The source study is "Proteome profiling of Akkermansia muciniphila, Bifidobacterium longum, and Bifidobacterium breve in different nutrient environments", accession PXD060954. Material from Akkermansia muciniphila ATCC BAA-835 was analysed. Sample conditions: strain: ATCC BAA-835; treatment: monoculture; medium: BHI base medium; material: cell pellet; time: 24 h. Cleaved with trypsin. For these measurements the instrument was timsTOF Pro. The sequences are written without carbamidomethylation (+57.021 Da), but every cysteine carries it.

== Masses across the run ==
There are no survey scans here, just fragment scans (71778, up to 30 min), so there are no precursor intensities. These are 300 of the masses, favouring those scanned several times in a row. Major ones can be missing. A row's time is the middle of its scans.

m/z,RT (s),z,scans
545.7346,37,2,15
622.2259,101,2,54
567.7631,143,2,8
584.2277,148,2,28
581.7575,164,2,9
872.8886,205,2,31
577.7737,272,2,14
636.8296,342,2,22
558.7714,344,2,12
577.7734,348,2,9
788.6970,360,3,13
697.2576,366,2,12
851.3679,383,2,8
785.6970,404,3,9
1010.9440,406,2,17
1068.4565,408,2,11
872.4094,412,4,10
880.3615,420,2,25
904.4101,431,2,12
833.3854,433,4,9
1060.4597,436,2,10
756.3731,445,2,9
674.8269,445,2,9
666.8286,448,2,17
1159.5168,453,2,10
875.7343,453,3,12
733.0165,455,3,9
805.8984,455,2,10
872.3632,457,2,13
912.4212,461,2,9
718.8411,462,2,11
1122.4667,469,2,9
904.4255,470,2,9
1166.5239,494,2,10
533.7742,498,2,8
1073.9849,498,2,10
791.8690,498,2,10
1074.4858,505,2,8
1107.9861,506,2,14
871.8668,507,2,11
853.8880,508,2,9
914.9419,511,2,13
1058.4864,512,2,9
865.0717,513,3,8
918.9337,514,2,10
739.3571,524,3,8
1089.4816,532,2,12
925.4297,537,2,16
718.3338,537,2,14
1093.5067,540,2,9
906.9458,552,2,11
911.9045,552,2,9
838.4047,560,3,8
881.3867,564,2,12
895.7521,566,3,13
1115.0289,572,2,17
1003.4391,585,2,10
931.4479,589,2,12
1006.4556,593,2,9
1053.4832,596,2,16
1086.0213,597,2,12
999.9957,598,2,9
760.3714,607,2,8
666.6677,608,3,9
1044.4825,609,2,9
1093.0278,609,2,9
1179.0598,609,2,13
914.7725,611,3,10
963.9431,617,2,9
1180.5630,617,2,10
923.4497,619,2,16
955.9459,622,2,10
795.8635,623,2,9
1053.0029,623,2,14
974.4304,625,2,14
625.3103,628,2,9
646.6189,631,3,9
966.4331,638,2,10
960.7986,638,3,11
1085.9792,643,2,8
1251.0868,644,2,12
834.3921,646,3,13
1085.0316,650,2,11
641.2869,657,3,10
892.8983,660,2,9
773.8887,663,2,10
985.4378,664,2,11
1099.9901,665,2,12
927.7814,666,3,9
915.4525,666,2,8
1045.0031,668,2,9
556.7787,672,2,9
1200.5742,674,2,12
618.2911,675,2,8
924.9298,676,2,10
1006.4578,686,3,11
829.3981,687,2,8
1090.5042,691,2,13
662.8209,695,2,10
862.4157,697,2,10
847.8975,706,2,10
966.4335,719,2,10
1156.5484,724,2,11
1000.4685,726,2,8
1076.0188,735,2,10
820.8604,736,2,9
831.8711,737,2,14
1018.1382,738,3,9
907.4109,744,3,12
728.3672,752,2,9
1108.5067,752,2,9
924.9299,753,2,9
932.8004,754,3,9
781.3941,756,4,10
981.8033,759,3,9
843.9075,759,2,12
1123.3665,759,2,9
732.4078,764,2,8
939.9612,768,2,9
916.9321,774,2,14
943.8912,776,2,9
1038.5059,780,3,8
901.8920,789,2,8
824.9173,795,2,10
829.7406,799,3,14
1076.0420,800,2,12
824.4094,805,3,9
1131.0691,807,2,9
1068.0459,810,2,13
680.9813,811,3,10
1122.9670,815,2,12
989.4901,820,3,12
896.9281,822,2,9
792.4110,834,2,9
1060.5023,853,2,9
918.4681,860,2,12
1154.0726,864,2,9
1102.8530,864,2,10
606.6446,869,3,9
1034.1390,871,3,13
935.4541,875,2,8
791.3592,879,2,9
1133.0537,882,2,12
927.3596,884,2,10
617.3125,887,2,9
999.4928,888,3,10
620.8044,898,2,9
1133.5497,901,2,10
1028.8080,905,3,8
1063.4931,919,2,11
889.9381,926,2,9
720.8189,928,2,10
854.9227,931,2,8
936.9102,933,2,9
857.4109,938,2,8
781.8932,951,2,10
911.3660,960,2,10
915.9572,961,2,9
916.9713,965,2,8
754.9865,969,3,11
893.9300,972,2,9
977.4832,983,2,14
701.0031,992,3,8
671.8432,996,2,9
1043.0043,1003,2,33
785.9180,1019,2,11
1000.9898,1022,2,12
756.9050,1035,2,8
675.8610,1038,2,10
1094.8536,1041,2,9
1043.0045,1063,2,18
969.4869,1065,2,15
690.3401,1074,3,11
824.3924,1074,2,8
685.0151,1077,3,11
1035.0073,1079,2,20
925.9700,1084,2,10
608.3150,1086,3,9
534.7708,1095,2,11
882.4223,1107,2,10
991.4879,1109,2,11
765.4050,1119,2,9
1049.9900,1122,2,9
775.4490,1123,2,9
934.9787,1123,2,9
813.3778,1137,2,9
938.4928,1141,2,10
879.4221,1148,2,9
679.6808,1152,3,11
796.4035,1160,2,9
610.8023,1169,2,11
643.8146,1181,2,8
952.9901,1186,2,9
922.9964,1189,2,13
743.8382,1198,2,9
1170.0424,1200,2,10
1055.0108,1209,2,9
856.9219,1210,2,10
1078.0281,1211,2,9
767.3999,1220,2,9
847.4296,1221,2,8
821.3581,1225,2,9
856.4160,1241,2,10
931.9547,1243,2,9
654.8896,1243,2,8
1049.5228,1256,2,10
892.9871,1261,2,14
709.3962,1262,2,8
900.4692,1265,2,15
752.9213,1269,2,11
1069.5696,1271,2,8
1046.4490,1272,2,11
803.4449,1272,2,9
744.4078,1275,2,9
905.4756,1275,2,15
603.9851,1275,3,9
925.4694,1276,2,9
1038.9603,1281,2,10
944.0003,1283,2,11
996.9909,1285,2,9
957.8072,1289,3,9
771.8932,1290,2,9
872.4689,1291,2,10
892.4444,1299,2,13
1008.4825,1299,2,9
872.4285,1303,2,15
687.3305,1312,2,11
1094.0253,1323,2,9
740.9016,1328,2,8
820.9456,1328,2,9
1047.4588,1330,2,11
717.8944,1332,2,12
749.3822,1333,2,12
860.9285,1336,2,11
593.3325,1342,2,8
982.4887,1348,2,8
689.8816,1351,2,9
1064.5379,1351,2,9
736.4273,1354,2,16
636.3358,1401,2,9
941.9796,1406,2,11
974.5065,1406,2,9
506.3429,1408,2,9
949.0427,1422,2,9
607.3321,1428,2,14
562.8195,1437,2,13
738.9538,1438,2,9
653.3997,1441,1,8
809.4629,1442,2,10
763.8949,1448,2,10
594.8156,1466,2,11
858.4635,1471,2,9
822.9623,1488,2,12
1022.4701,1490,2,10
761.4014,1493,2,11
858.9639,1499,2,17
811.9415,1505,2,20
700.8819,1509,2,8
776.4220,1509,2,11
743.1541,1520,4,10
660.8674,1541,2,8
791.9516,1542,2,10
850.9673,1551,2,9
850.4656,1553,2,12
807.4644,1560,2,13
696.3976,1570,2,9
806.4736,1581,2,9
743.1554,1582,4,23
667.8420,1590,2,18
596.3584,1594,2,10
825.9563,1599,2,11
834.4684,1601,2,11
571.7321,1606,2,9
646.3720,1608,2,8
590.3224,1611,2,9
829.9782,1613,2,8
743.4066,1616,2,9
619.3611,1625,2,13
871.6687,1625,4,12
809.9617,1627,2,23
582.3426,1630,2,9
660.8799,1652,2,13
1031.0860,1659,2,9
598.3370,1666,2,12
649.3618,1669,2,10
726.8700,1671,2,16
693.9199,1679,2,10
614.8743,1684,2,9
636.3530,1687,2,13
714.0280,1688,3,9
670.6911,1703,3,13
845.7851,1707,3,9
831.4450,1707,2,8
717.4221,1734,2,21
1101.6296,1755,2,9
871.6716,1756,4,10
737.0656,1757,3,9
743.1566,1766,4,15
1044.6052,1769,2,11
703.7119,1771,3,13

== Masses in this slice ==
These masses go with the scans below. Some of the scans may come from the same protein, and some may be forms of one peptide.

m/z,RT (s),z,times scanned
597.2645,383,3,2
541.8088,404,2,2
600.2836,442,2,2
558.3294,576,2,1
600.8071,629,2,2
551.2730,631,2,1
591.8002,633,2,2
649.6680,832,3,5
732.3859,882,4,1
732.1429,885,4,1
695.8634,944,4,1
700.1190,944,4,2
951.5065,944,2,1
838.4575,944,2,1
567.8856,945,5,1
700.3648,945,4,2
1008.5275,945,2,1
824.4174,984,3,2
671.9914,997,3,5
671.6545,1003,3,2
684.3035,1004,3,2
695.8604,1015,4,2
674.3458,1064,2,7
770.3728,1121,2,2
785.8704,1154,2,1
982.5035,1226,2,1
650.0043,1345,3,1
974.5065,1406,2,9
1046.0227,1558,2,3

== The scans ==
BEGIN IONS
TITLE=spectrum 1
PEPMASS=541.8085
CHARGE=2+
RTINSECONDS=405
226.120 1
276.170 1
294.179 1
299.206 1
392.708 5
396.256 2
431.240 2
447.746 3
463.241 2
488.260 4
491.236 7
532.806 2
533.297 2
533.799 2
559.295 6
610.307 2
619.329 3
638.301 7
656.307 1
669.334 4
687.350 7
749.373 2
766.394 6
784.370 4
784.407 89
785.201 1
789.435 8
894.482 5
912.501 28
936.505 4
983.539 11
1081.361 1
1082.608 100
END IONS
Explained peaks:
* 294.179 = y2
* 431.240 = y3
* 488.260 = y4
* 559.295 = y5
* 687.350 = y6
* 784.407 = y7
* 392.708 = y7^2
* 912.501 = y8
* 983.539 = y9
* 299.206 = b3
* 396.256 = b4
* 789.435 = b8
* 936.505 = b9
* 276.170 = y2-H2O
* 532.806 = p-H2O^2
* 533.297 = p-NH3^2
* 1082.608 = p
* 226.120 = internal PQ
* 491.236 = internal PQAGH
* 638.301 = internal PQAGHF
* 533.799 = p-NH3^2 iso1
Putative IDs:
1) VAKPQAGHFK	firm
Protein: Large ribosomal subunit protein uL3 (rplC, B2UMU0)

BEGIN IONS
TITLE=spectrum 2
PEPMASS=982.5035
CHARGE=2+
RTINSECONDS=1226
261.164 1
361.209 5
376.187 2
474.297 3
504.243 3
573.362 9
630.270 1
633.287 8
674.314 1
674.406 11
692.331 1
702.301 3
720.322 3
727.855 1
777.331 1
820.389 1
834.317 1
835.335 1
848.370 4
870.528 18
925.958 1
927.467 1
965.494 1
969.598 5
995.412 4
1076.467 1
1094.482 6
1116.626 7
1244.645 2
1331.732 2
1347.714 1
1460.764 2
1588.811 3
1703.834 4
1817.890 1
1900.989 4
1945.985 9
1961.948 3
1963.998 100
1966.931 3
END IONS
Explained peaks:
* 361.209 = y3
* 474.297 = y4
* 573.362 = y5
* 674.406 = y6
* 870.528 = y8
* 969.598 = y9
* 1116.626 = y10
* 1331.732 = y13
* 1460.764 = y14
* 1588.811 = y15
* 1703.834 = y16
* 925.958 = y17^2
* 261.164 = b2
* 376.187 = b3
* 504.243 = b4
* 633.287 = b5
* 720.322 = b6
* 777.331 = b7
* 848.370 = b8
* 995.412 = b9
* 1094.482 = b10
* 1817.890 = b17
* 702.301 = b6-H2O
* 1076.467 = b10-H2O
* 1963.998 = p
Putative IDs:
1) LFDQESGAM[Oxidation]VPVTVIDVK	firm
Protein: Large ribosomal subunit protein uL3 (rplC, B2UMU0)

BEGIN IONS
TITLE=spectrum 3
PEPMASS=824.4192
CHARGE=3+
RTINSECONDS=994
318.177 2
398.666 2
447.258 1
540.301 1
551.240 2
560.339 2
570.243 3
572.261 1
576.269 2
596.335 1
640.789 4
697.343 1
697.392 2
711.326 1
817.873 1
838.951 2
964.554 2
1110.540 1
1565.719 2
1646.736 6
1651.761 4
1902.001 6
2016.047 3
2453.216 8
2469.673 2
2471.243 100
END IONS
Explained peaks:
* 447.258 = y4
* 560.339 = y5
* 697.392 = y6
* 964.554 = y9
* 596.335 = y11^2
* 1902.001 = y18
* 2016.047 = y19
* 570.243 = b5
* 2471.243 = p
Putative IDs:
1) PTEQNPEGGIQEINGPIHISNVK	good
Protein: Large ribosomal subunit protein uL24 (rplX, B2UQM2)

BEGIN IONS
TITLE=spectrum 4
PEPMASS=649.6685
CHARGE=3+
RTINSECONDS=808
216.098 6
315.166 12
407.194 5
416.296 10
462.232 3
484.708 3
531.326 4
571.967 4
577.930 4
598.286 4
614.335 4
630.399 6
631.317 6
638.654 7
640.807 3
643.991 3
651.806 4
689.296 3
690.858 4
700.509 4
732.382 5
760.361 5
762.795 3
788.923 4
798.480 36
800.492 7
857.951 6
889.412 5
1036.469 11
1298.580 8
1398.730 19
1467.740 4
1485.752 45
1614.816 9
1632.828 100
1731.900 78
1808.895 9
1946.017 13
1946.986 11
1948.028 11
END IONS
Explained peaks: no ion series assigned
Putative IDs: no confident match

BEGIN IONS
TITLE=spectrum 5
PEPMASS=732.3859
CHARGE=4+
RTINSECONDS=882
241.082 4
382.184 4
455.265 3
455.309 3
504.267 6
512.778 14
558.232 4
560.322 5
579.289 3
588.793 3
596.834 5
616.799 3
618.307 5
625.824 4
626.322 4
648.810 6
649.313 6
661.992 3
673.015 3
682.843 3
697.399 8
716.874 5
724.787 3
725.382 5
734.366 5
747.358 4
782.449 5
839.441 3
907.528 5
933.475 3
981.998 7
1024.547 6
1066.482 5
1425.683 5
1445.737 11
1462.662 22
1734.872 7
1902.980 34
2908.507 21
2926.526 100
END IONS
Explained peaks:
* 697.399 = y6
* 907.528 = y8
* 596.834 = y11^2
* 725.382 = y13^2
* 1902.980 = y18
* 673.015 = y19^3
* 933.475 = y26^3
* 455.309 = b4
* 782.449 = b7
* 1024.547 = b9
* 512.778 = b9^2
* 625.824 = b11^2
* 682.843 = b13^2
* 1734.872 = b16
* 981.998 = b18^2
* 716.874 = y13-NH3^2
* 504.267 = b9-NH3^2
* 2926.526 = p
* 626.322 = b11^2 iso1
Putative IDs:
1) KAVRPTEQNPEGGIQEIN[Deamidated]GPIHISNVK	good
Protein: Large ribosomal subunit protein uL24 (rplX, B2UQM2)

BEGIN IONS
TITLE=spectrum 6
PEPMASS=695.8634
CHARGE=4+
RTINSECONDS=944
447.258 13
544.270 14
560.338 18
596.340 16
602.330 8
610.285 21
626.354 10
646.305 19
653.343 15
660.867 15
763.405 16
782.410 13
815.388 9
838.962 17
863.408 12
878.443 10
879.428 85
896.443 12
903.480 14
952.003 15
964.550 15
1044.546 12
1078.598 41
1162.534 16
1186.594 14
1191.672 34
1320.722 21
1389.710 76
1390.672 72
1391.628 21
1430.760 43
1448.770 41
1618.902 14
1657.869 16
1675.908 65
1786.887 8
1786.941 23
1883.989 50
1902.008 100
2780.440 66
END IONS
Against scan 3, this peptide measures about 309.19 Da heavier. The peaks in common include that scan's y4, y5, y9, y11^2 and y18. Moved by the same mass: that scan's b5 to 879.428 (b8 here).
Explained peaks:
* 447.258 = y4
* 560.338 = y5
* 964.550 = y9
* 1078.598 = y10
* 1191.672 = y11
* 596.340 = y11^2
* 1320.722 = y12
* 660.867 = y12^2
* 1448.770 = y13
* 1618.902 = y15
* 1675.908 = y16
* 602.330 = y17^3
* 1902.008 = y18
* 782.410 = b7
* 879.428 = b8
* 1162.534 = b11
* 610.285 = b12^2
* 1430.760 = y13-H2O
* 1786.941 = y17-H2O
* 1883.989 = y18-H2O
* 544.270 = b10-H2O^2
Putative IDs:
1) AVRPTEQN[Ammonia-loss]PEGGIQEINGPIHISNVK	fair
Protein: Large ribosomal subunit protein uL24 (rplX, B2UQM2), if the peptide is right

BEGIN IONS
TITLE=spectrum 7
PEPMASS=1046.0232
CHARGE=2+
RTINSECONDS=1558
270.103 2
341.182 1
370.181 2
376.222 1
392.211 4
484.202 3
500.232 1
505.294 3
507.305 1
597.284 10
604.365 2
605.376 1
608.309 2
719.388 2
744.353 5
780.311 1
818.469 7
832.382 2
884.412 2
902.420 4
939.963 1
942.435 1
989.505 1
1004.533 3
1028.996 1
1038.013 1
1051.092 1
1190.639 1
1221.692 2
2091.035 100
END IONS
Explained peaks:
* 392.211 = y4
* 505.294 = y5
* 604.365 = y6
* 719.388 = y7
* 1004.533 = y9
* 270.103 = b3
* 484.202 = b5
* 597.284 = b6
* 744.353 = b7
* 902.420 = b9
* 884.412 = b9-H2O
* 2091.035 = p
Putative IDs:
1) DPGVDLFSAGQWVDVIGTSK	firm
Protein: Large ribosomal subunit protein uL3 (rplC, B2UMU0)

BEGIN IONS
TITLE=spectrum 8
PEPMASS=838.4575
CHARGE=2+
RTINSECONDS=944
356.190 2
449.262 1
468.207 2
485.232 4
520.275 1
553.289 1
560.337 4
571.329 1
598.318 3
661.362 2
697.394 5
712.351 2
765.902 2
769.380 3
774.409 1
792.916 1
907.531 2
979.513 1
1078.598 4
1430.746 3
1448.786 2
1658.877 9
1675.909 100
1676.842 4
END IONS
Explained peaks:
* 560.337 = y5
* 697.394 = y6
* 907.531 = y8
* 1078.598 = y10
* 1448.786 = y13
* 356.190 = b4
* 485.232 = b5
* 598.318 = b6
* 712.351 = b7
* 769.380 = b8
* 979.513 = b10
* 1430.746 = b14
* 468.207 = b5-NH3
* 1675.909 = p
Putative IDs:
1) GGIQEINGPIHISNVK	firm
Protein: Large ribosomal subunit protein uL24 (rplX, B2UQM2)

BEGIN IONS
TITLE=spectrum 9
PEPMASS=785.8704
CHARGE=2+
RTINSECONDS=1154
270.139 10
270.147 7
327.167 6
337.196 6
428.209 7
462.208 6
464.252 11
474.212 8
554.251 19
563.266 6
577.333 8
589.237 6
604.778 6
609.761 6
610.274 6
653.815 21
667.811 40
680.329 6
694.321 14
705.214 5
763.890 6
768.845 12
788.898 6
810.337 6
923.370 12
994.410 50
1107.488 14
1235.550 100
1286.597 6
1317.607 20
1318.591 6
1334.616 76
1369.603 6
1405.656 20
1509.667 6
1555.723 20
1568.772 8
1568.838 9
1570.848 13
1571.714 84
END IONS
Explained peaks:
* 464.252 = y4
* 577.333 = y5
* 474.212 = b4
* 589.237 = b5
* 923.370 = b8
* 994.410 = b9
* 1107.488 = b10
* 554.251 = b10^2
* 1235.550 = b11
* 1334.616 = b12
* 667.811 = b12^2
* 1405.656 = b13
* 609.761 = b11-NH3^2
* 1317.607 = b12-NH3
* 694.321 = b13-H2O^2
Putative IDs:
1) TEDKDGYNAIQVAF	firm
Protein: Large ribosomal subunit protein uL3 (rplC, B2UMU0)

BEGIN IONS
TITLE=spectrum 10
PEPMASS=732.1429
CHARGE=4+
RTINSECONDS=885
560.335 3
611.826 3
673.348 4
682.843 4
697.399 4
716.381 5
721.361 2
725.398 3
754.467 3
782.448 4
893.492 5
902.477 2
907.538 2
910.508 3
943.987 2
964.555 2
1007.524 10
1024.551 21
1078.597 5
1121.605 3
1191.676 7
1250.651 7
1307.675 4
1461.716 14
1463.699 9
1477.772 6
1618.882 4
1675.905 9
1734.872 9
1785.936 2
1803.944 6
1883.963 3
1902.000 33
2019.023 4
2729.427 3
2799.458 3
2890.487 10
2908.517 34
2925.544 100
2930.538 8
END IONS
Relative to scan 5, this peptide measures about 0.97 Da lighter. Recurring here: that scan's b7, b9, b13^2, b16, y6 and y8. Moved by the same mass: scan 5's y18 to 1902.000.
Explained peaks:
* 560.335 = y5
* 697.399 = y6
* 907.538 = y8
* 964.555 = y9
* 1078.597 = y10
* 1191.676 = y11
* 1618.882 = y15
* 1675.905 = y16
* 1902.000 = y18
* 782.448 = b7
* 910.508 = b8
* 1024.551 = b9
* 1121.605 = b10
* 1250.651 = b11
* 1307.675 = b12
* 682.843 = b13^2
* 1477.772 = b14
* 1734.872 = b16
* 2019.023 = b19
* 716.381 = y13-NH3^2
* 893.492 = b8-NH3
* 1007.524 = b9-NH3
* 2925.544 = p
Putative IDs:
1) KAVRPTEQNPEGGIQEINGPIHISNVK	firm
Protein: Large ribosomal subunit protein uL24 (rplX, B2UQM2)

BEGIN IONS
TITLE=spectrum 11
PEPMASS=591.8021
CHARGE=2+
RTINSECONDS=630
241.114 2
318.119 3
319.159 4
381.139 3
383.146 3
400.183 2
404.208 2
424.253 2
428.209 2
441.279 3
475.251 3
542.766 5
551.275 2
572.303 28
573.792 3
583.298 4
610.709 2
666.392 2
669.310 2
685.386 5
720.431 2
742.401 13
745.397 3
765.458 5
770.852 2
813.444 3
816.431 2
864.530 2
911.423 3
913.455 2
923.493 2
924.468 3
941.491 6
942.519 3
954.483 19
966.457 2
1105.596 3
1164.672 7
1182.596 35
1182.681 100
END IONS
Explained peaks:
* 404.208 = y4
* 475.251 = y5
* 572.303 = y6
* 685.386 = y7
* 954.483 = y10
* 583.298 = p-NH3^2
* 1182.596 = p
Putative IDs:
1) VEAS[Dehydrated]ELPAEGAK	speculative
2) VEASE[Dehydrated]LPAEGAK	speculative
Localization is not certain.
Protein: Large ribosomal subunit protein uL3 (rplC, B2UMU0), if the peptide is right

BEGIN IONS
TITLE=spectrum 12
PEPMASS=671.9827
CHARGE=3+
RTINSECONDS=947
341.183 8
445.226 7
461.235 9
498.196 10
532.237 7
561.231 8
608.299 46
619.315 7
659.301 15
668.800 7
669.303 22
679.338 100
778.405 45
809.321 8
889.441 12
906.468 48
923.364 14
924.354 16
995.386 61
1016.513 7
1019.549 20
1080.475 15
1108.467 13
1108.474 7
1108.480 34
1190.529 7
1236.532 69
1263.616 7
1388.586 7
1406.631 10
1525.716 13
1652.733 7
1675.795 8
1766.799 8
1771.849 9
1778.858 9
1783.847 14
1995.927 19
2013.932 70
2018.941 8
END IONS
Explained peaks:
* 461.235 = y4
* 608.299 = y5
* 679.338 = y6
* 778.405 = y7
* 906.468 = y8
* 1019.549 = y9
* 1783.847 = y16
* 809.321 = b7
* 924.354 = b8
* 995.386 = b9
* 498.196 = b9^2
* 1108.480 = b10
* 1236.532 = b11
* 1406.631 = b13
* 889.441 = y8-NH3
* 445.226 = y8-NH3^2
* 1766.799 = y16-NH3
* 659.301 = b12-H2O^2
* 1080.475 = a10
* 2013.932 = p
Putative IDs:
1) TEDKDGYN[Deamidated]AIQVAFDAQK	good
Protein: Large ribosomal subunit protein uL3 (rplC, B2UMU0)

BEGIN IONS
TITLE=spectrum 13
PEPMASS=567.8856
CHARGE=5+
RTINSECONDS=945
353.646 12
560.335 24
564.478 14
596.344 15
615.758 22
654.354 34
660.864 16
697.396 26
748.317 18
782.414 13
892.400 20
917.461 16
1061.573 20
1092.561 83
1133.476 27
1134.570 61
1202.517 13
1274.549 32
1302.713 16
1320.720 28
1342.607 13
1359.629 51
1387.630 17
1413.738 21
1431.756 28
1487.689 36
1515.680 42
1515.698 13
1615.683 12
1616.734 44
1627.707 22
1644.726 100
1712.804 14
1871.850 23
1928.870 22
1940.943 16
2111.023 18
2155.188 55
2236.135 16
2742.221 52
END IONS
Explained peaks:
* 560.335 = y5
* 697.396 = y6
* 596.344 = y11^2
* 1320.720 = y12
* 660.864 = y12^2
* 654.354 = b6
* 782.414 = b7
* 1274.549 = b12
* 1387.630 = b13
* 1515.680 = b14
* 1644.726 = b15
* 1871.850 = b17
* 1928.870 = b18
* 1061.573 = y10-NH3
* 1302.713 = y12-H2O
* 1431.756 = y13-NH3
* 1627.707 = b15-NH3
* 1359.629 = a13
* 1487.689 = a14
* 1616.734 = a15
* 564.478 = p-NH3^5
Putative IDs:
1) AVRPTEQNPEGGIQEINGPIHISNVK, carrying a calcium ion in place of two protons (+37.947 Da) at an undetermined site	tentative
Protein: Large ribosomal subunit protein uL24 (rplX, B2UQM2), if the peptide is right

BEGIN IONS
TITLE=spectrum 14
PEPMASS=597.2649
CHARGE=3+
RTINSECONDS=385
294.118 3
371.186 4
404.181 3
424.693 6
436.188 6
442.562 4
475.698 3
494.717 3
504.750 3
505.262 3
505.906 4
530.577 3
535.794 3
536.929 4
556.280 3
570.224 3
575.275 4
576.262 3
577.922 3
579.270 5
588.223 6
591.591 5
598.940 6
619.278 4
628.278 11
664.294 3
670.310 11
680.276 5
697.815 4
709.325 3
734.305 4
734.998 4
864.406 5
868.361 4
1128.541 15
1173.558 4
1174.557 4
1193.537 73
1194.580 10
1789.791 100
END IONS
Explained peaks:
* 734.305 = y6
* 436.188 = y7^2
* 424.693 = b8^2
* 670.310 = y6-CH4SO
* 371.186 = a3
* 591.591 = p-NH3^3
Putative IDs:
1) HNFHGSPAAHGSM[Oxidation]MHR	speculative
2) HNFHGSPAAHGSMM[Oxidation]HR	speculative
Localization is not certain.
Protein: Large ribosomal subunit protein uL3 (rplC, B2UMU0), if the peptide is right

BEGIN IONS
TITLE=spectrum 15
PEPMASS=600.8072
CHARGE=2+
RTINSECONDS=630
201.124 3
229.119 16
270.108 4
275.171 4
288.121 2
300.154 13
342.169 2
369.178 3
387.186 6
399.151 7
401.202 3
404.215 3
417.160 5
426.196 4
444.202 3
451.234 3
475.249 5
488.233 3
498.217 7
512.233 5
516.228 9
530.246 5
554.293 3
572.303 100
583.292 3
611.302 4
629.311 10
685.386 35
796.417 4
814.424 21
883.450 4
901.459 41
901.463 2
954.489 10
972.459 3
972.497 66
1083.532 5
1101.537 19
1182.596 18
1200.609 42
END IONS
Explained peaks:
* 275.171 = y3
* 404.215 = y4
* 475.249 = y5
* 572.303 = y6
* 685.386 = y7
* 814.424 = y8
* 901.463 = y9
* 451.234 = y9^2
* 972.497 = y10
* 1101.537 = y11
* 229.119 = b2
* 300.154 = b3
* 387.186 = b4
* 516.228 = b5
* 629.311 = b6
* 554.293 = y6-H2O
* 796.417 = y8-H2O
* 883.450 = y9-H2O
* 954.489 = y10-H2O
* 1083.532 = y11-H2O
* 369.178 = b4-H2O
* 498.217 = b5-H2O
* 611.302 = b6-H2O
* 201.124 = a2
* 488.233 = a5
* 1200.609 = p
* 401.202 = internal ASEL
* 417.160 = internal EASE
* 426.196 = internal PAEGA
Putative IDs:
1) VEASELPAEGAK	firm
Protein: Large ribosomal subunit protein uL3 (rplC, B2UMU0)

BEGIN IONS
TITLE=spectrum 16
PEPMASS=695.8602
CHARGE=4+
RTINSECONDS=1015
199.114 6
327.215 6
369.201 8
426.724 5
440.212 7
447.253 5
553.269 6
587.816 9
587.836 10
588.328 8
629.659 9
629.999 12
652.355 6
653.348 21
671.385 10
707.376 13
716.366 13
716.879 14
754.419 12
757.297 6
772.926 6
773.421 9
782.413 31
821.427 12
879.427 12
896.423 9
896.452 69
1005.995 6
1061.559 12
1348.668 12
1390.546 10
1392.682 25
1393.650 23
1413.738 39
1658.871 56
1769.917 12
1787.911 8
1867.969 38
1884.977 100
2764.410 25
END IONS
Explained peaks:
* 447.253 = y4
* 1061.559 = y10
* 587.836 = y11^2
* 652.355 = y12^2
* 772.926 = y14^2
* 1658.871 = y16
* 1787.911 = y17
* 1884.977 = y18
* 327.215 = b3
* 782.413 = b7
* 896.452 = b8
* 1413.738 = y13-H2O
* 707.376 = y13-H2O^2
* 821.427 = y16-NH3^2
* 1769.917 = y17-H2O
* 1867.969 = y18-NH3
* 879.427 = b8-NH3
* 440.212 = b8-NH3^2
* 553.269 = b10-NH3^2
* 754.419 = a7
* 773.421 = y14^2 iso1
Putative IDs:
1) AVRPTEQNPEGGIQEIN[Ammonia-loss]GPIHISNVK	speculative
Protein: Large ribosomal subunit protein uL24 (rplX, B2UQM2), if the peptide is right

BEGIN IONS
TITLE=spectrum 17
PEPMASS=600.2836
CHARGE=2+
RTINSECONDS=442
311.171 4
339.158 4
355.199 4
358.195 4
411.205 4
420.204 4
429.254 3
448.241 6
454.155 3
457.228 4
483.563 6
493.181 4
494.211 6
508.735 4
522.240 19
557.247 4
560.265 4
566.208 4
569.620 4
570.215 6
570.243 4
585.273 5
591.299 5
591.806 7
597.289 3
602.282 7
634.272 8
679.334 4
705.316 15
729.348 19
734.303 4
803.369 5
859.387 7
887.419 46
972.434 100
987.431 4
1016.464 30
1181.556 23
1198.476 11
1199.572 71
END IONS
Explained peaks: no ion series assigned
Putative IDs: no peptide assigned

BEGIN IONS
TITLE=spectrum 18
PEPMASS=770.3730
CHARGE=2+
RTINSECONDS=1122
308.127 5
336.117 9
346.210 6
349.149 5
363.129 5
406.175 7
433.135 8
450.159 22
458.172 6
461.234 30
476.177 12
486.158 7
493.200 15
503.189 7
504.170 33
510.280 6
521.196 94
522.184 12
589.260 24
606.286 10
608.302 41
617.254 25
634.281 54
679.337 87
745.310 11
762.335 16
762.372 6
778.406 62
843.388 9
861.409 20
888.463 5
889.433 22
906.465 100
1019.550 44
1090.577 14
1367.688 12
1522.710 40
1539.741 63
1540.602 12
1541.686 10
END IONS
Against scan 12, this peptide measures about 474.19 Da lighter. Recurring here: that scan's y4, y5, y6, y7, y8 and y9. Shifted by that mass: that scan's b8 to 450.159 (b4 here), b9 to 521.196 (b5 here), b10 to 634.281 (b6 here), b11 to 762.335 (b7 here).
Explained peaks:
* 346.210 = y3
* 461.234 = y4
* 608.302 = y5
* 679.337 = y6
* 778.406 = y7
* 906.465 = y8
* 1019.550 = y9
* 510.280 = y9^2
* 1090.577 = y10
* 1367.688 = y12
* 336.117 = b3
* 450.159 = b4
* 521.196 = b5
* 634.281 = b6
* 762.335 = b7
* 861.409 = b8
* 888.463 = y8-H2O
* 889.433 = y8-NH3
* 433.135 = b4-NH3
* 503.189 = b5-H2O
* 504.170 = b5-NH3
* 617.254 = b6-NH3
* 745.310 = b7-NH3
* 843.388 = b8-H2O
* 308.127 = a3
* 493.200 = a5
* 606.286 = a6
* 1539.741 = p
* 349.149 = internal YNA
Putative IDs:
1) DGYNAIQVAFDAQK	firm
Protein: Large ribosomal subunit protein uL3 (rplC, B2UMU0)

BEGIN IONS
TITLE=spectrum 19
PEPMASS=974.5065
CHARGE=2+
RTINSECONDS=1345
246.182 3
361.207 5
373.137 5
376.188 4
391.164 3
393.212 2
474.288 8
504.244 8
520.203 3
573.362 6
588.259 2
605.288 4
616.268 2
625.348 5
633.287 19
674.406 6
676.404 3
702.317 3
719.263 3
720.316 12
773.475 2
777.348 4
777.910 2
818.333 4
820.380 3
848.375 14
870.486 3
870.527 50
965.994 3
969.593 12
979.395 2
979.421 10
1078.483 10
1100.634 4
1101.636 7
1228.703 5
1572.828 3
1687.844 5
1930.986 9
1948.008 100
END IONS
Against scan 2, this peptide measures about 15.99 Da lighter. The peaks in common include that scan's b7, b8, y3, y4, y5, y6, y8 and y9. Shifted by that mass: that scan's b9 to 979.421, b10 to 1078.483, y10 to 1100.634, y15 to 1572.828, y16 to 1687.844.
Explained peaks:
* 246.182 = y2
* 361.207 = y3
* 474.288 = y4
* 573.362 = y5
* 674.406 = y6
* 773.475 = y7
* 870.527 = y8
* 969.593 = y9
* 1100.634 = y10
* 1228.703 = y12
* 1572.828 = y15
* 1687.844 = y16
* 376.188 = b3
* 504.244 = b4
* 633.287 = b5
* 720.316 = b6
* 777.348 = b7
* 848.375 = b8
* 979.421 = b9
* 1078.483 = b10
* 777.910 = y15-H2O^2
* 605.288 = a5
* 820.380 = a8
* 965.994 = p-NH3^2
* 1948.008 = p
* 373.137 = internal DQE
* 520.203 = internal FDQE
Putative IDs:
1) LFDQESGAMVPVTVIDVK	firm
Protein: Large ribosomal subunit protein uL3 (rplC, B2UMU0)

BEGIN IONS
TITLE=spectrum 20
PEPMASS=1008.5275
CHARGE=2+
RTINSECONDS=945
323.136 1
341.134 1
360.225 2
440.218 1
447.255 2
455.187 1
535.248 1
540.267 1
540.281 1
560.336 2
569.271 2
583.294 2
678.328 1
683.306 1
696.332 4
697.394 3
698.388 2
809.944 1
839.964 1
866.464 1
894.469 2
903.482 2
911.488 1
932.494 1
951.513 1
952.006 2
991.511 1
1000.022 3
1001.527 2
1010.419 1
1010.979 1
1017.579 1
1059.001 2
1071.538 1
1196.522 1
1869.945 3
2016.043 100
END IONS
Against scan 8, the neutral mass is about 340.14 Da heavier. Shared peaks include scan 8's y5 and y6. Moved by the same mass: scan 8's b4 to 696.332 (b7 here).
Explained peaks:
* 360.225 = y3
* 447.255 = y4
* 560.336 = y5
* 697.394 = y6
* 809.944 = y15^2
* 951.513 = y18^2
* 455.187 = b5
* 696.332 = b7
* 1869.945 = b18
* 894.469 = y17-NH3^2
* 323.136 = b3-H2O
* 678.328 = b7-H2O
* 1000.022 = p-NH3^2
* 2016.043 = p
Putative IDs:
1) NPEGGIQEINGPIHISNVK	firm
Protein: Large ribosomal subunit protein uL24 (rplX, B2UQM2)

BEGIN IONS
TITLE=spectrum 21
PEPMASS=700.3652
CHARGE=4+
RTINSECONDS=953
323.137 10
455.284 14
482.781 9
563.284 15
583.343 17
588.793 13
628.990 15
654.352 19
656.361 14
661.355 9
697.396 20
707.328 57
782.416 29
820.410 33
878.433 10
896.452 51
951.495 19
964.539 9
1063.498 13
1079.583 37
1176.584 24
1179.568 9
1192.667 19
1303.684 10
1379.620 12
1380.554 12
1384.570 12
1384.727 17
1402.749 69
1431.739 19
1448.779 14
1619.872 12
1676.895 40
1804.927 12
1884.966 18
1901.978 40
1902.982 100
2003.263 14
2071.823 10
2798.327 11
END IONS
Compared with scan 5, this peptide measures about 128.08 Da lighter. Recurring here: scan 5's y6 and y18. Moved by the same mass, divided by the ion's charge: scan 5's b7 to 654.352 (b6 here), b9 to 896.452 (b8 here), y13^2 to 661.355 (y12^2 here).
Explained peaks:
* 697.396 = y6
* 964.539 = y9
* 482.781 = y9^2
* 1079.583 = y10
* 1192.667 = y11
* 661.355 = y12^2
* 1619.872 = y15
* 1676.895 = y16
* 1902.982 = y18
* 654.352 = b6
* 782.416 = b7
* 896.452 = b8
* 1179.568 = b11
* 1176.584 = b22^2
* 1303.684 = y12-H2O
* 1431.739 = y13-H2O
* 1884.966 = y18-H2O
* 878.433 = b8-H2O
Putative IDs:
1) AVRPTEQNPEGGIQEIN[Deamidated]GPIHISNVK	good
Protein: Large ribosomal subunit protein uL24 (rplX, B2UQM2)

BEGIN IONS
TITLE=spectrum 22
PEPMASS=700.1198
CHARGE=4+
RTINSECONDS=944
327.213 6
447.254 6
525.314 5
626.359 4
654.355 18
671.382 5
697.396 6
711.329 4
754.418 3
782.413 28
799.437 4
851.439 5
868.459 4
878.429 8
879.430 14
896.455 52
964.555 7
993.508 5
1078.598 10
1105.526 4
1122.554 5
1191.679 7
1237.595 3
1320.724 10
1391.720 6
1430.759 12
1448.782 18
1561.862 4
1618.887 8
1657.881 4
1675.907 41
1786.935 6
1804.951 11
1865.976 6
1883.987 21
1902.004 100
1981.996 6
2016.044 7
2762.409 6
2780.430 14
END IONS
Against scan 21, the neutral mass is about 0.98 Da lighter. Shared peaks include that scan's b6, b7, b8, y6 and y9. Shifted by that mass: that scan's y10 to 1078.598, y11 to 1191.679, y15 to 1618.887, y16 to 1675.907, y18 to 1902.004.
Explained peaks:
* 447.254 = y4
* 697.396 = y6
* 964.555 = y9
* 1078.598 = y10
* 1191.679 = y11
* 1320.724 = y12
* 1448.782 = y13
* 1561.862 = y14
* 1618.887 = y15
* 1675.907 = y16
* 1804.951 = y17
* 1902.004 = y18
* 2016.044 = y19
* 327.213 = b3
* 525.314 = b5
* 654.355 = b6
* 782.413 = b7
* 896.455 = b8
* 993.508 = b9
* 1122.554 = b10
* 1430.759 = y13-H2O
* 1786.935 = y17-H2O
* 1883.987 = y18-H2O
* 879.430 = b8-NH3
* 1105.526 = b10-NH3
* 626.359 = a6
* 754.418 = a7
* 868.459 = a8
Putative IDs:
1) AVRPTEQNPEGGIQEINGPIHISNVK	firm
Protein: Large ribosomal subunit protein uL24 (rplX, B2UQM2)

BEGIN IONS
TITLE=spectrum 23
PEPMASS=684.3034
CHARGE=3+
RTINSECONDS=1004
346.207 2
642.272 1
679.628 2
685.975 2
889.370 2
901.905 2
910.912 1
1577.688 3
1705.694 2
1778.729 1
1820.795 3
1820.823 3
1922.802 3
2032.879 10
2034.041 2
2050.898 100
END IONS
Explained peaks:
* 346.207 = y3
* 1577.688 = y14
* 1820.823 = y16
* 910.912 = y16^2
* 1705.694 = b15
* 901.905 = y16-H2O^2
* 2050.898 = p
Putative IDs:
1) TEDKDGYNAIQVAFDAQK with a calcium ion in place of two protons (+37.947 Da); the site is not settled	tentative
Protein: Large ribosomal subunit protein uL3 (rplC, B2UMU0), if the peptide is right

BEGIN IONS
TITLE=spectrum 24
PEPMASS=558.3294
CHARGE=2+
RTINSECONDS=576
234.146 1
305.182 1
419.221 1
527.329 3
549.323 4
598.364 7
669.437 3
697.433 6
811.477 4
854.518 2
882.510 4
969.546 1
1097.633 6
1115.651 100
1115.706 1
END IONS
Explained peaks:
* 234.146 = y2
* 305.182 = y3
* 419.221 = y4
* 527.329 = b5
* 598.364 = b6
* 697.433 = b7
* 811.477 = b8
* 882.510 = b9
* 969.546 = b10
* 669.437 = a7
* 854.518 = a9
* 549.323 = p-H2O^2
* 1115.651 = p
Putative IDs:
1) RGTVLAVNASK	firm
Protein: Large ribosomal subunit protein uL24 (rplX, B2UQM2)

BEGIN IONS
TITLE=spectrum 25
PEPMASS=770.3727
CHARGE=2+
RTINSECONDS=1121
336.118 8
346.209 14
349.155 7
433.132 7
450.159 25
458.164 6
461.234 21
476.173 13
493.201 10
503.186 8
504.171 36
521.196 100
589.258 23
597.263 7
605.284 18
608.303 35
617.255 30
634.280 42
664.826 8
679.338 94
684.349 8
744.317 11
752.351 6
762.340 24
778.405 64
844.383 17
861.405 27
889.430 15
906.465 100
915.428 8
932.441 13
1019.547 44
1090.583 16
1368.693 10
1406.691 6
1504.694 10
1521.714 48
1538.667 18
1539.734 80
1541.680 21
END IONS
The same precursor as scan 18 and at about the same time. Recurring here: that scan's y3, y4, y5, y6, y7, y8, y9 and y10.
Explained peaks:
* 346.209 = y3
* 461.234 = y4
* 608.303 = y5
* 679.338 = y6
* 778.405 = y7
* 906.465 = y8
* 1019.547 = y9
* 1090.583 = y10
* 684.349 = y12^2
* 336.118 = b3
* 450.159 = b4
* 521.196 = b5
* 634.280 = b6
* 762.340 = b7
* 861.405 = b8
* 932.441 = b9
* 889.430 = y8-NH3
* 1406.691 = y13-H2O
* 433.132 = b4-NH3
* 503.186 = b5-H2O
* 504.171 = b5-NH3
* 617.255 = b6-NH3
* 844.383 = b8-NH3
* 493.201 = a5
* 1539.734 = p
Putative IDs:
1) DGYNAIQVAFDAQK	firm
Protein: Large ribosomal subunit protein uL3 (rplC, B2UMU0)

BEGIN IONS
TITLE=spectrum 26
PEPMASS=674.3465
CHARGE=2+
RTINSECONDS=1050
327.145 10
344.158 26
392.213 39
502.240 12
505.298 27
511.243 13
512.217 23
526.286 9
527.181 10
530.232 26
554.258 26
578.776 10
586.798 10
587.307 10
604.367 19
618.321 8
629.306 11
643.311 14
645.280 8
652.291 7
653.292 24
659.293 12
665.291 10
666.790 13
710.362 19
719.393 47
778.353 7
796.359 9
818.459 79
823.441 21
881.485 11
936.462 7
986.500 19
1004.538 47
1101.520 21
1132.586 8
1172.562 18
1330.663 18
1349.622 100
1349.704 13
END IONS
Compared with scan 7, this peptide measures about 743.35 Da lighter. Shared peaks include scan 7's y4, y5, y6, y7 and y9.
Explained peaks:
* 392.213 = y4
* 505.298 = y5
* 604.367 = y6
* 719.393 = y7
* 818.459 = y8
* 1004.538 = y9
* 1132.586 = y10
* 344.158 = b4
* 530.232 = b5
* 629.306 = b6
* 586.798 = y11-NH3^2
* 512.217 = b5-H2O
* 502.240 = a5
Putative IDs:
1) SAGQWVDVIGTSK	firm
Protein: Large ribosomal subunit protein uL3 (rplC, B2UMU0)

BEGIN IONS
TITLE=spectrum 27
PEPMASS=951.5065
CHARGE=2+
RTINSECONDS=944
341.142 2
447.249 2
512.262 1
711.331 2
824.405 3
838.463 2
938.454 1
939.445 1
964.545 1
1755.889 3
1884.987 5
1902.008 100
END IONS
Relative to scan 20, the neutral mass is about 114.04 Da lighter. Recurring here: that scan's y4. Moved by the same mass: scan 20's b5 to 341.142 (b4 here), b18 to 1755.889 (b17 here).
Explained peaks:
* 447.249 = y4
* 964.545 = y9
* 838.463 = y16^2
* 341.142 = b4
* 711.331 = b7
* 824.405 = b8
* 938.454 = b9
* 1755.889 = b17
Putative IDs:
1) PEGGIQEINGPIHISNVK	good
Protein: Large ribosomal subunit protein uL24 (rplX, B2UQM2)

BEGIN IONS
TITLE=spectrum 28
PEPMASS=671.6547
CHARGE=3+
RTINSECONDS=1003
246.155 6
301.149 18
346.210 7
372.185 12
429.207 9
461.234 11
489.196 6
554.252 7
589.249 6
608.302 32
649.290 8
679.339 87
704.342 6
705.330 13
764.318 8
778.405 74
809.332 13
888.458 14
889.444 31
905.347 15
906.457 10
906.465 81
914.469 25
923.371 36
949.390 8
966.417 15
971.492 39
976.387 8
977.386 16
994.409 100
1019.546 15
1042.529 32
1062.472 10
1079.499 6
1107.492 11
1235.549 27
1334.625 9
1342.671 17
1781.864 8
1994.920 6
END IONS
Against scan 12, the neutral mass is about 0.98 Da lighter. The peaks in common include that scan's b7, y4, y5, y6, y7, y8 and y9. Moved by the same mass: scan 12's b8 to 923.371, b9 to 994.409, b10 to 1107.492, b11 to 1235.549.
Explained peaks:
* 346.210 = y3
* 461.234 = y4
* 608.302 = y5
* 679.339 = y6
* 778.405 = y7
* 906.465 = y8
* 1019.546 = y9
* 589.249 = b5
* 809.332 = b7
* 923.371 = b8
* 994.409 = b9
* 1107.492 = b10
* 554.252 = b10^2
* 1235.549 = b11
* 1334.625 = b12
* 888.458 = y8-H2O
* 889.444 = y8-NH3
* 704.342 = y13-NH3^2
* 977.386 = b9-NH3
* 489.196 = b9-NH3^2
* 966.417 = a9
* 1079.499 = a10
* 301.149 = internal KDG
Putative IDs:
1) TEDKDGYNAIQVAFDAQK	firm
Protein: Large ribosomal subunit protein uL3 (rplC, B2UMU0)

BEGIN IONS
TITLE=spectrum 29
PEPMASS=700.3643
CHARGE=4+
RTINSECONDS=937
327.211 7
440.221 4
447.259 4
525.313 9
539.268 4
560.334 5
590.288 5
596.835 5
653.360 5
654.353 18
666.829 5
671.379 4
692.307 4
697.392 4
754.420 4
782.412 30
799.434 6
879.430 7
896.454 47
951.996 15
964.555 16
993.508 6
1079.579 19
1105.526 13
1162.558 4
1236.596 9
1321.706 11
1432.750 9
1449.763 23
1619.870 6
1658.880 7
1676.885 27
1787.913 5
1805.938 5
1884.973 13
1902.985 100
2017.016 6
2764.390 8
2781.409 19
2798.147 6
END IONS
The same precursor as scan 21 and at about the same time. Recurring here: that scan's b7, b8, y6, y9, y10, y15, y16 and y18.
Explained peaks:
* 447.259 = y4
* 560.334 = y5
* 697.392 = y6
* 964.555 = y9
* 1079.579 = y10
* 596.835 = y11^2
* 1321.706 = y12
* 1449.763 = y13
* 1619.870 = y15
* 1676.885 = y16
* 1805.938 = y17
* 1902.985 = y18
* 951.996 = y18^2
* 2017.016 = y19
* 327.211 = b3
* 525.313 = b5
* 654.353 = b6
* 782.412 = b7
* 896.454 = b8
* 993.508 = b9
* 590.288 = b11^2
* 1236.596 = b12
* 1432.750 = y13-NH3
* 1658.880 = y16-H2O
* 1787.913 = y17-H2O
* 1884.973 = y18-H2O
* 879.430 = b8-NH3
* 440.221 = b8-NH3^2
* 1105.526 = b10-NH3
* 666.829 = b13-NH3^2
* 754.420 = a7
Putative IDs:
1) AVRPTEQNPEGGIQEIN[Deamidated]GPIHISNVK	firm
Protein: Large ribosomal subunit protein uL24 (rplX, B2UQM2)

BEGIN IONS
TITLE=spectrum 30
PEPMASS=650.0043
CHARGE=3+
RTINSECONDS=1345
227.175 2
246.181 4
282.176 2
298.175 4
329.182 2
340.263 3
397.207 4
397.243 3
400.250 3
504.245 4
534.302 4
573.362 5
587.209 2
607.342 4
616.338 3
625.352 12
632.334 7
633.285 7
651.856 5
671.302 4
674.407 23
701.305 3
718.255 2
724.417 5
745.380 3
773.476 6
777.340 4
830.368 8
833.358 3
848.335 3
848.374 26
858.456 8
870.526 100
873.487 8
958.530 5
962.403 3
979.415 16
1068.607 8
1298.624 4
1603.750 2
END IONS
The same neutral mass as scan 19, in a different charge state and at about the same time. Shared peaks include that scan's b7, b8, b9, y2, y5, y6, y7 and y8.
Explained peaks:
* 246.181 = y2
* 573.362 = y5
* 674.407 = y6
* 773.476 = y7
* 870.526 = y8
* 504.245 = b4
* 633.285 = b5
* 777.340 = b7
* 848.374 = b8
* 979.415 = b9
* 830.368 = b8-H2O
* 298.175 = internal PVT
* 397.243 = internal VPVT
* 625.352 = internal PVTVID
Putative IDs:
1) LFDQESGAMVPVTVIDVK	firm
Protein: Large ribosomal subunit protein uL3 (rplC, B2UMU0)

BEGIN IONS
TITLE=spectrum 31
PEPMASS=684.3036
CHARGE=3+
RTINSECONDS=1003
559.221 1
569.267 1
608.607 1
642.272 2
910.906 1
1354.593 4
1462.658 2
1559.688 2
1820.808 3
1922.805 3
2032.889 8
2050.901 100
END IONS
Explained peaks:
* 1462.658 = y13
* 569.267 = y15^3
* 1820.808 = y16
* 910.906 = y16^2
* 1559.688 = y14-H2O
* 2050.901 = p
Putative IDs:
1) TEDKDGYNAIQVAFDAQK and a calcium ion in place of two protons (+37.947 Da), position not fixed by the fragments	tentative
Protein: Large ribosomal subunit protein uL3 (rplC, B2UMU0), if the peptide is right

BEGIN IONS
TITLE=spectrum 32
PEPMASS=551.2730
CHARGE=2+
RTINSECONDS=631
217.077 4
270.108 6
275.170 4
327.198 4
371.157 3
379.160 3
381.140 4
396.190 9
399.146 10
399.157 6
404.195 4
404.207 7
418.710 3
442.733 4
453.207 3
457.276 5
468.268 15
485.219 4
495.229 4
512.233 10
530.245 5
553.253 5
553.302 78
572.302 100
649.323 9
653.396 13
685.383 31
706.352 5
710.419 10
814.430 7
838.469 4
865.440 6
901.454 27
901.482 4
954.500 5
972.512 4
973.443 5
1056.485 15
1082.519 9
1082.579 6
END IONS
Against scan 15, this peptide measures about 99.07 Da lighter. Shared peaks include that scan's y3, y4, y6, y7, y8, y9 and y10. Moved by the same mass: that scan's b6 to 530.245 (b5 here).
Explained peaks:
* 275.170 = y3
* 404.207 = y4
* 572.302 = y6
* 685.383 = y7
* 814.430 = y8
* 901.454 = y9
* 972.512 = y10
* 530.245 = b5
* 954.500 = y10-H2O
* 270.108 = b3-H2O
* 399.146 = b4-H2O
* 512.233 = b5-H2O
Putative IDs:
1) EASELPAEGAK	firm
Protein: Large ribosomal subunit protein uL3 (rplC, B2UMU0)

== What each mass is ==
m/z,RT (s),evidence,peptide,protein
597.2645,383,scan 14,HNFHGSPAAHGSM[Oxidation]MHR (only a guess),"rplC, if the peptide is right"
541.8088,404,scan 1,VAKPQAGHFK,rplC
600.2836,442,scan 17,not assigned,-
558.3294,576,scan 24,RGTVLAVNASK,rplX
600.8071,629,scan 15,VEASELPAEGAK,rplC
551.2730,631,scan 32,EASELPAEGAK,rplC
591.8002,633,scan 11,VEAS[Dehydrated]ELPAEGAK (only a guess),"rplC, if the peptide is right"
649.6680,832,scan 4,not assigned,-
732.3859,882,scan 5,KAVRPTEQNPEGGIQEIN[Deamidated]GPIHISNVK,rplX
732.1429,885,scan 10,KAVRPTEQNPEGGIQEINGPIHISNVK,rplX
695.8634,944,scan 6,AVRPTEQN[Ammonia-loss]PEGGIQEINGPIHISNVK (uncertain),"rplX, if the peptide is right"
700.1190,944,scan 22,AVRPTEQNPEGGIQEINGPIHISNVK,rplX
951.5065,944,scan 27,PEGGIQEINGPIHISNVK,rplX
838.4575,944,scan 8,GGIQEINGPIHISNVK,rplX
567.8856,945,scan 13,"AVRPTEQNPEGGIQEINGPIHISNVK, carrying a calcium ion in place of two protons (+37.947 Da) at an undetermined site (only a guess)","rplX, if the peptide is right"
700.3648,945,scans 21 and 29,AVRPTEQNPEGGIQEIN[Deamidated]GPIHISNVK,rplX
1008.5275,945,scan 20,NPEGGIQEINGPIHISNVK,rplX
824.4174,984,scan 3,PTEQNPEGGIQEINGPIHISNVK,rplX
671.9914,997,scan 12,TEDKDGYN[Deamidated]AIQVAFDAQK,rplC
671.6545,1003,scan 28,TEDKDGYNAIQVAFDAQK,rplC
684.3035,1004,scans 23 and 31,"TEDKDGYNAIQVAFDAQK, carrying a calcium ion in place of two protons (+37.947 Da) at an undetermined site (only a guess)","rplC, if the peptide is right"
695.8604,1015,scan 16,AVRPTEQNPEGGIQEIN[Ammonia-loss]GPIHISNVK (only a guess),"rplX, if the peptide is right"
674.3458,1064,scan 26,SAGQWVDVIGTSK,rplC
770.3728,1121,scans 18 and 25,DGYNAIQVAFDAQK,rplC
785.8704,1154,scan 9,TEDKDGYNAIQVAF,rplC
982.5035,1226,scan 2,LFDQESGAM[Oxidation]VPVTVIDVK,rplC
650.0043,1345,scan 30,LFDQESGAMVPVTVIDVK,rplC
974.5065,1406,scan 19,LFDQESGAMVPVTVIDVK,rplC
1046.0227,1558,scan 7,DPGVDLFSAGQWVDVIGTSK,rplC

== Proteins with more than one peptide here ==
- Scans 1, 2, 7, 9, 12, 15, 18, 19, 25, 26, 28, 30 and 32: 9 peptides of Large ribosomal subunit protein uL3 (rplC, B2UMU0). These scans cover residues 15-32, 41-58, 62-71 and 86-117 of its 211 residues. Scans 11, 14, 23 and 31 may belong here too.
- Scans 3, 5, 8, 10, 20, 21, 22, 24, 27 and 29: 7 peptides of Large ribosomal subunit protein uL24 (rplX, B2UQM2). These scans cover residues 23-33 and 46-72 of its 75 residues. Scans 6, 13 and 16 may belong here too.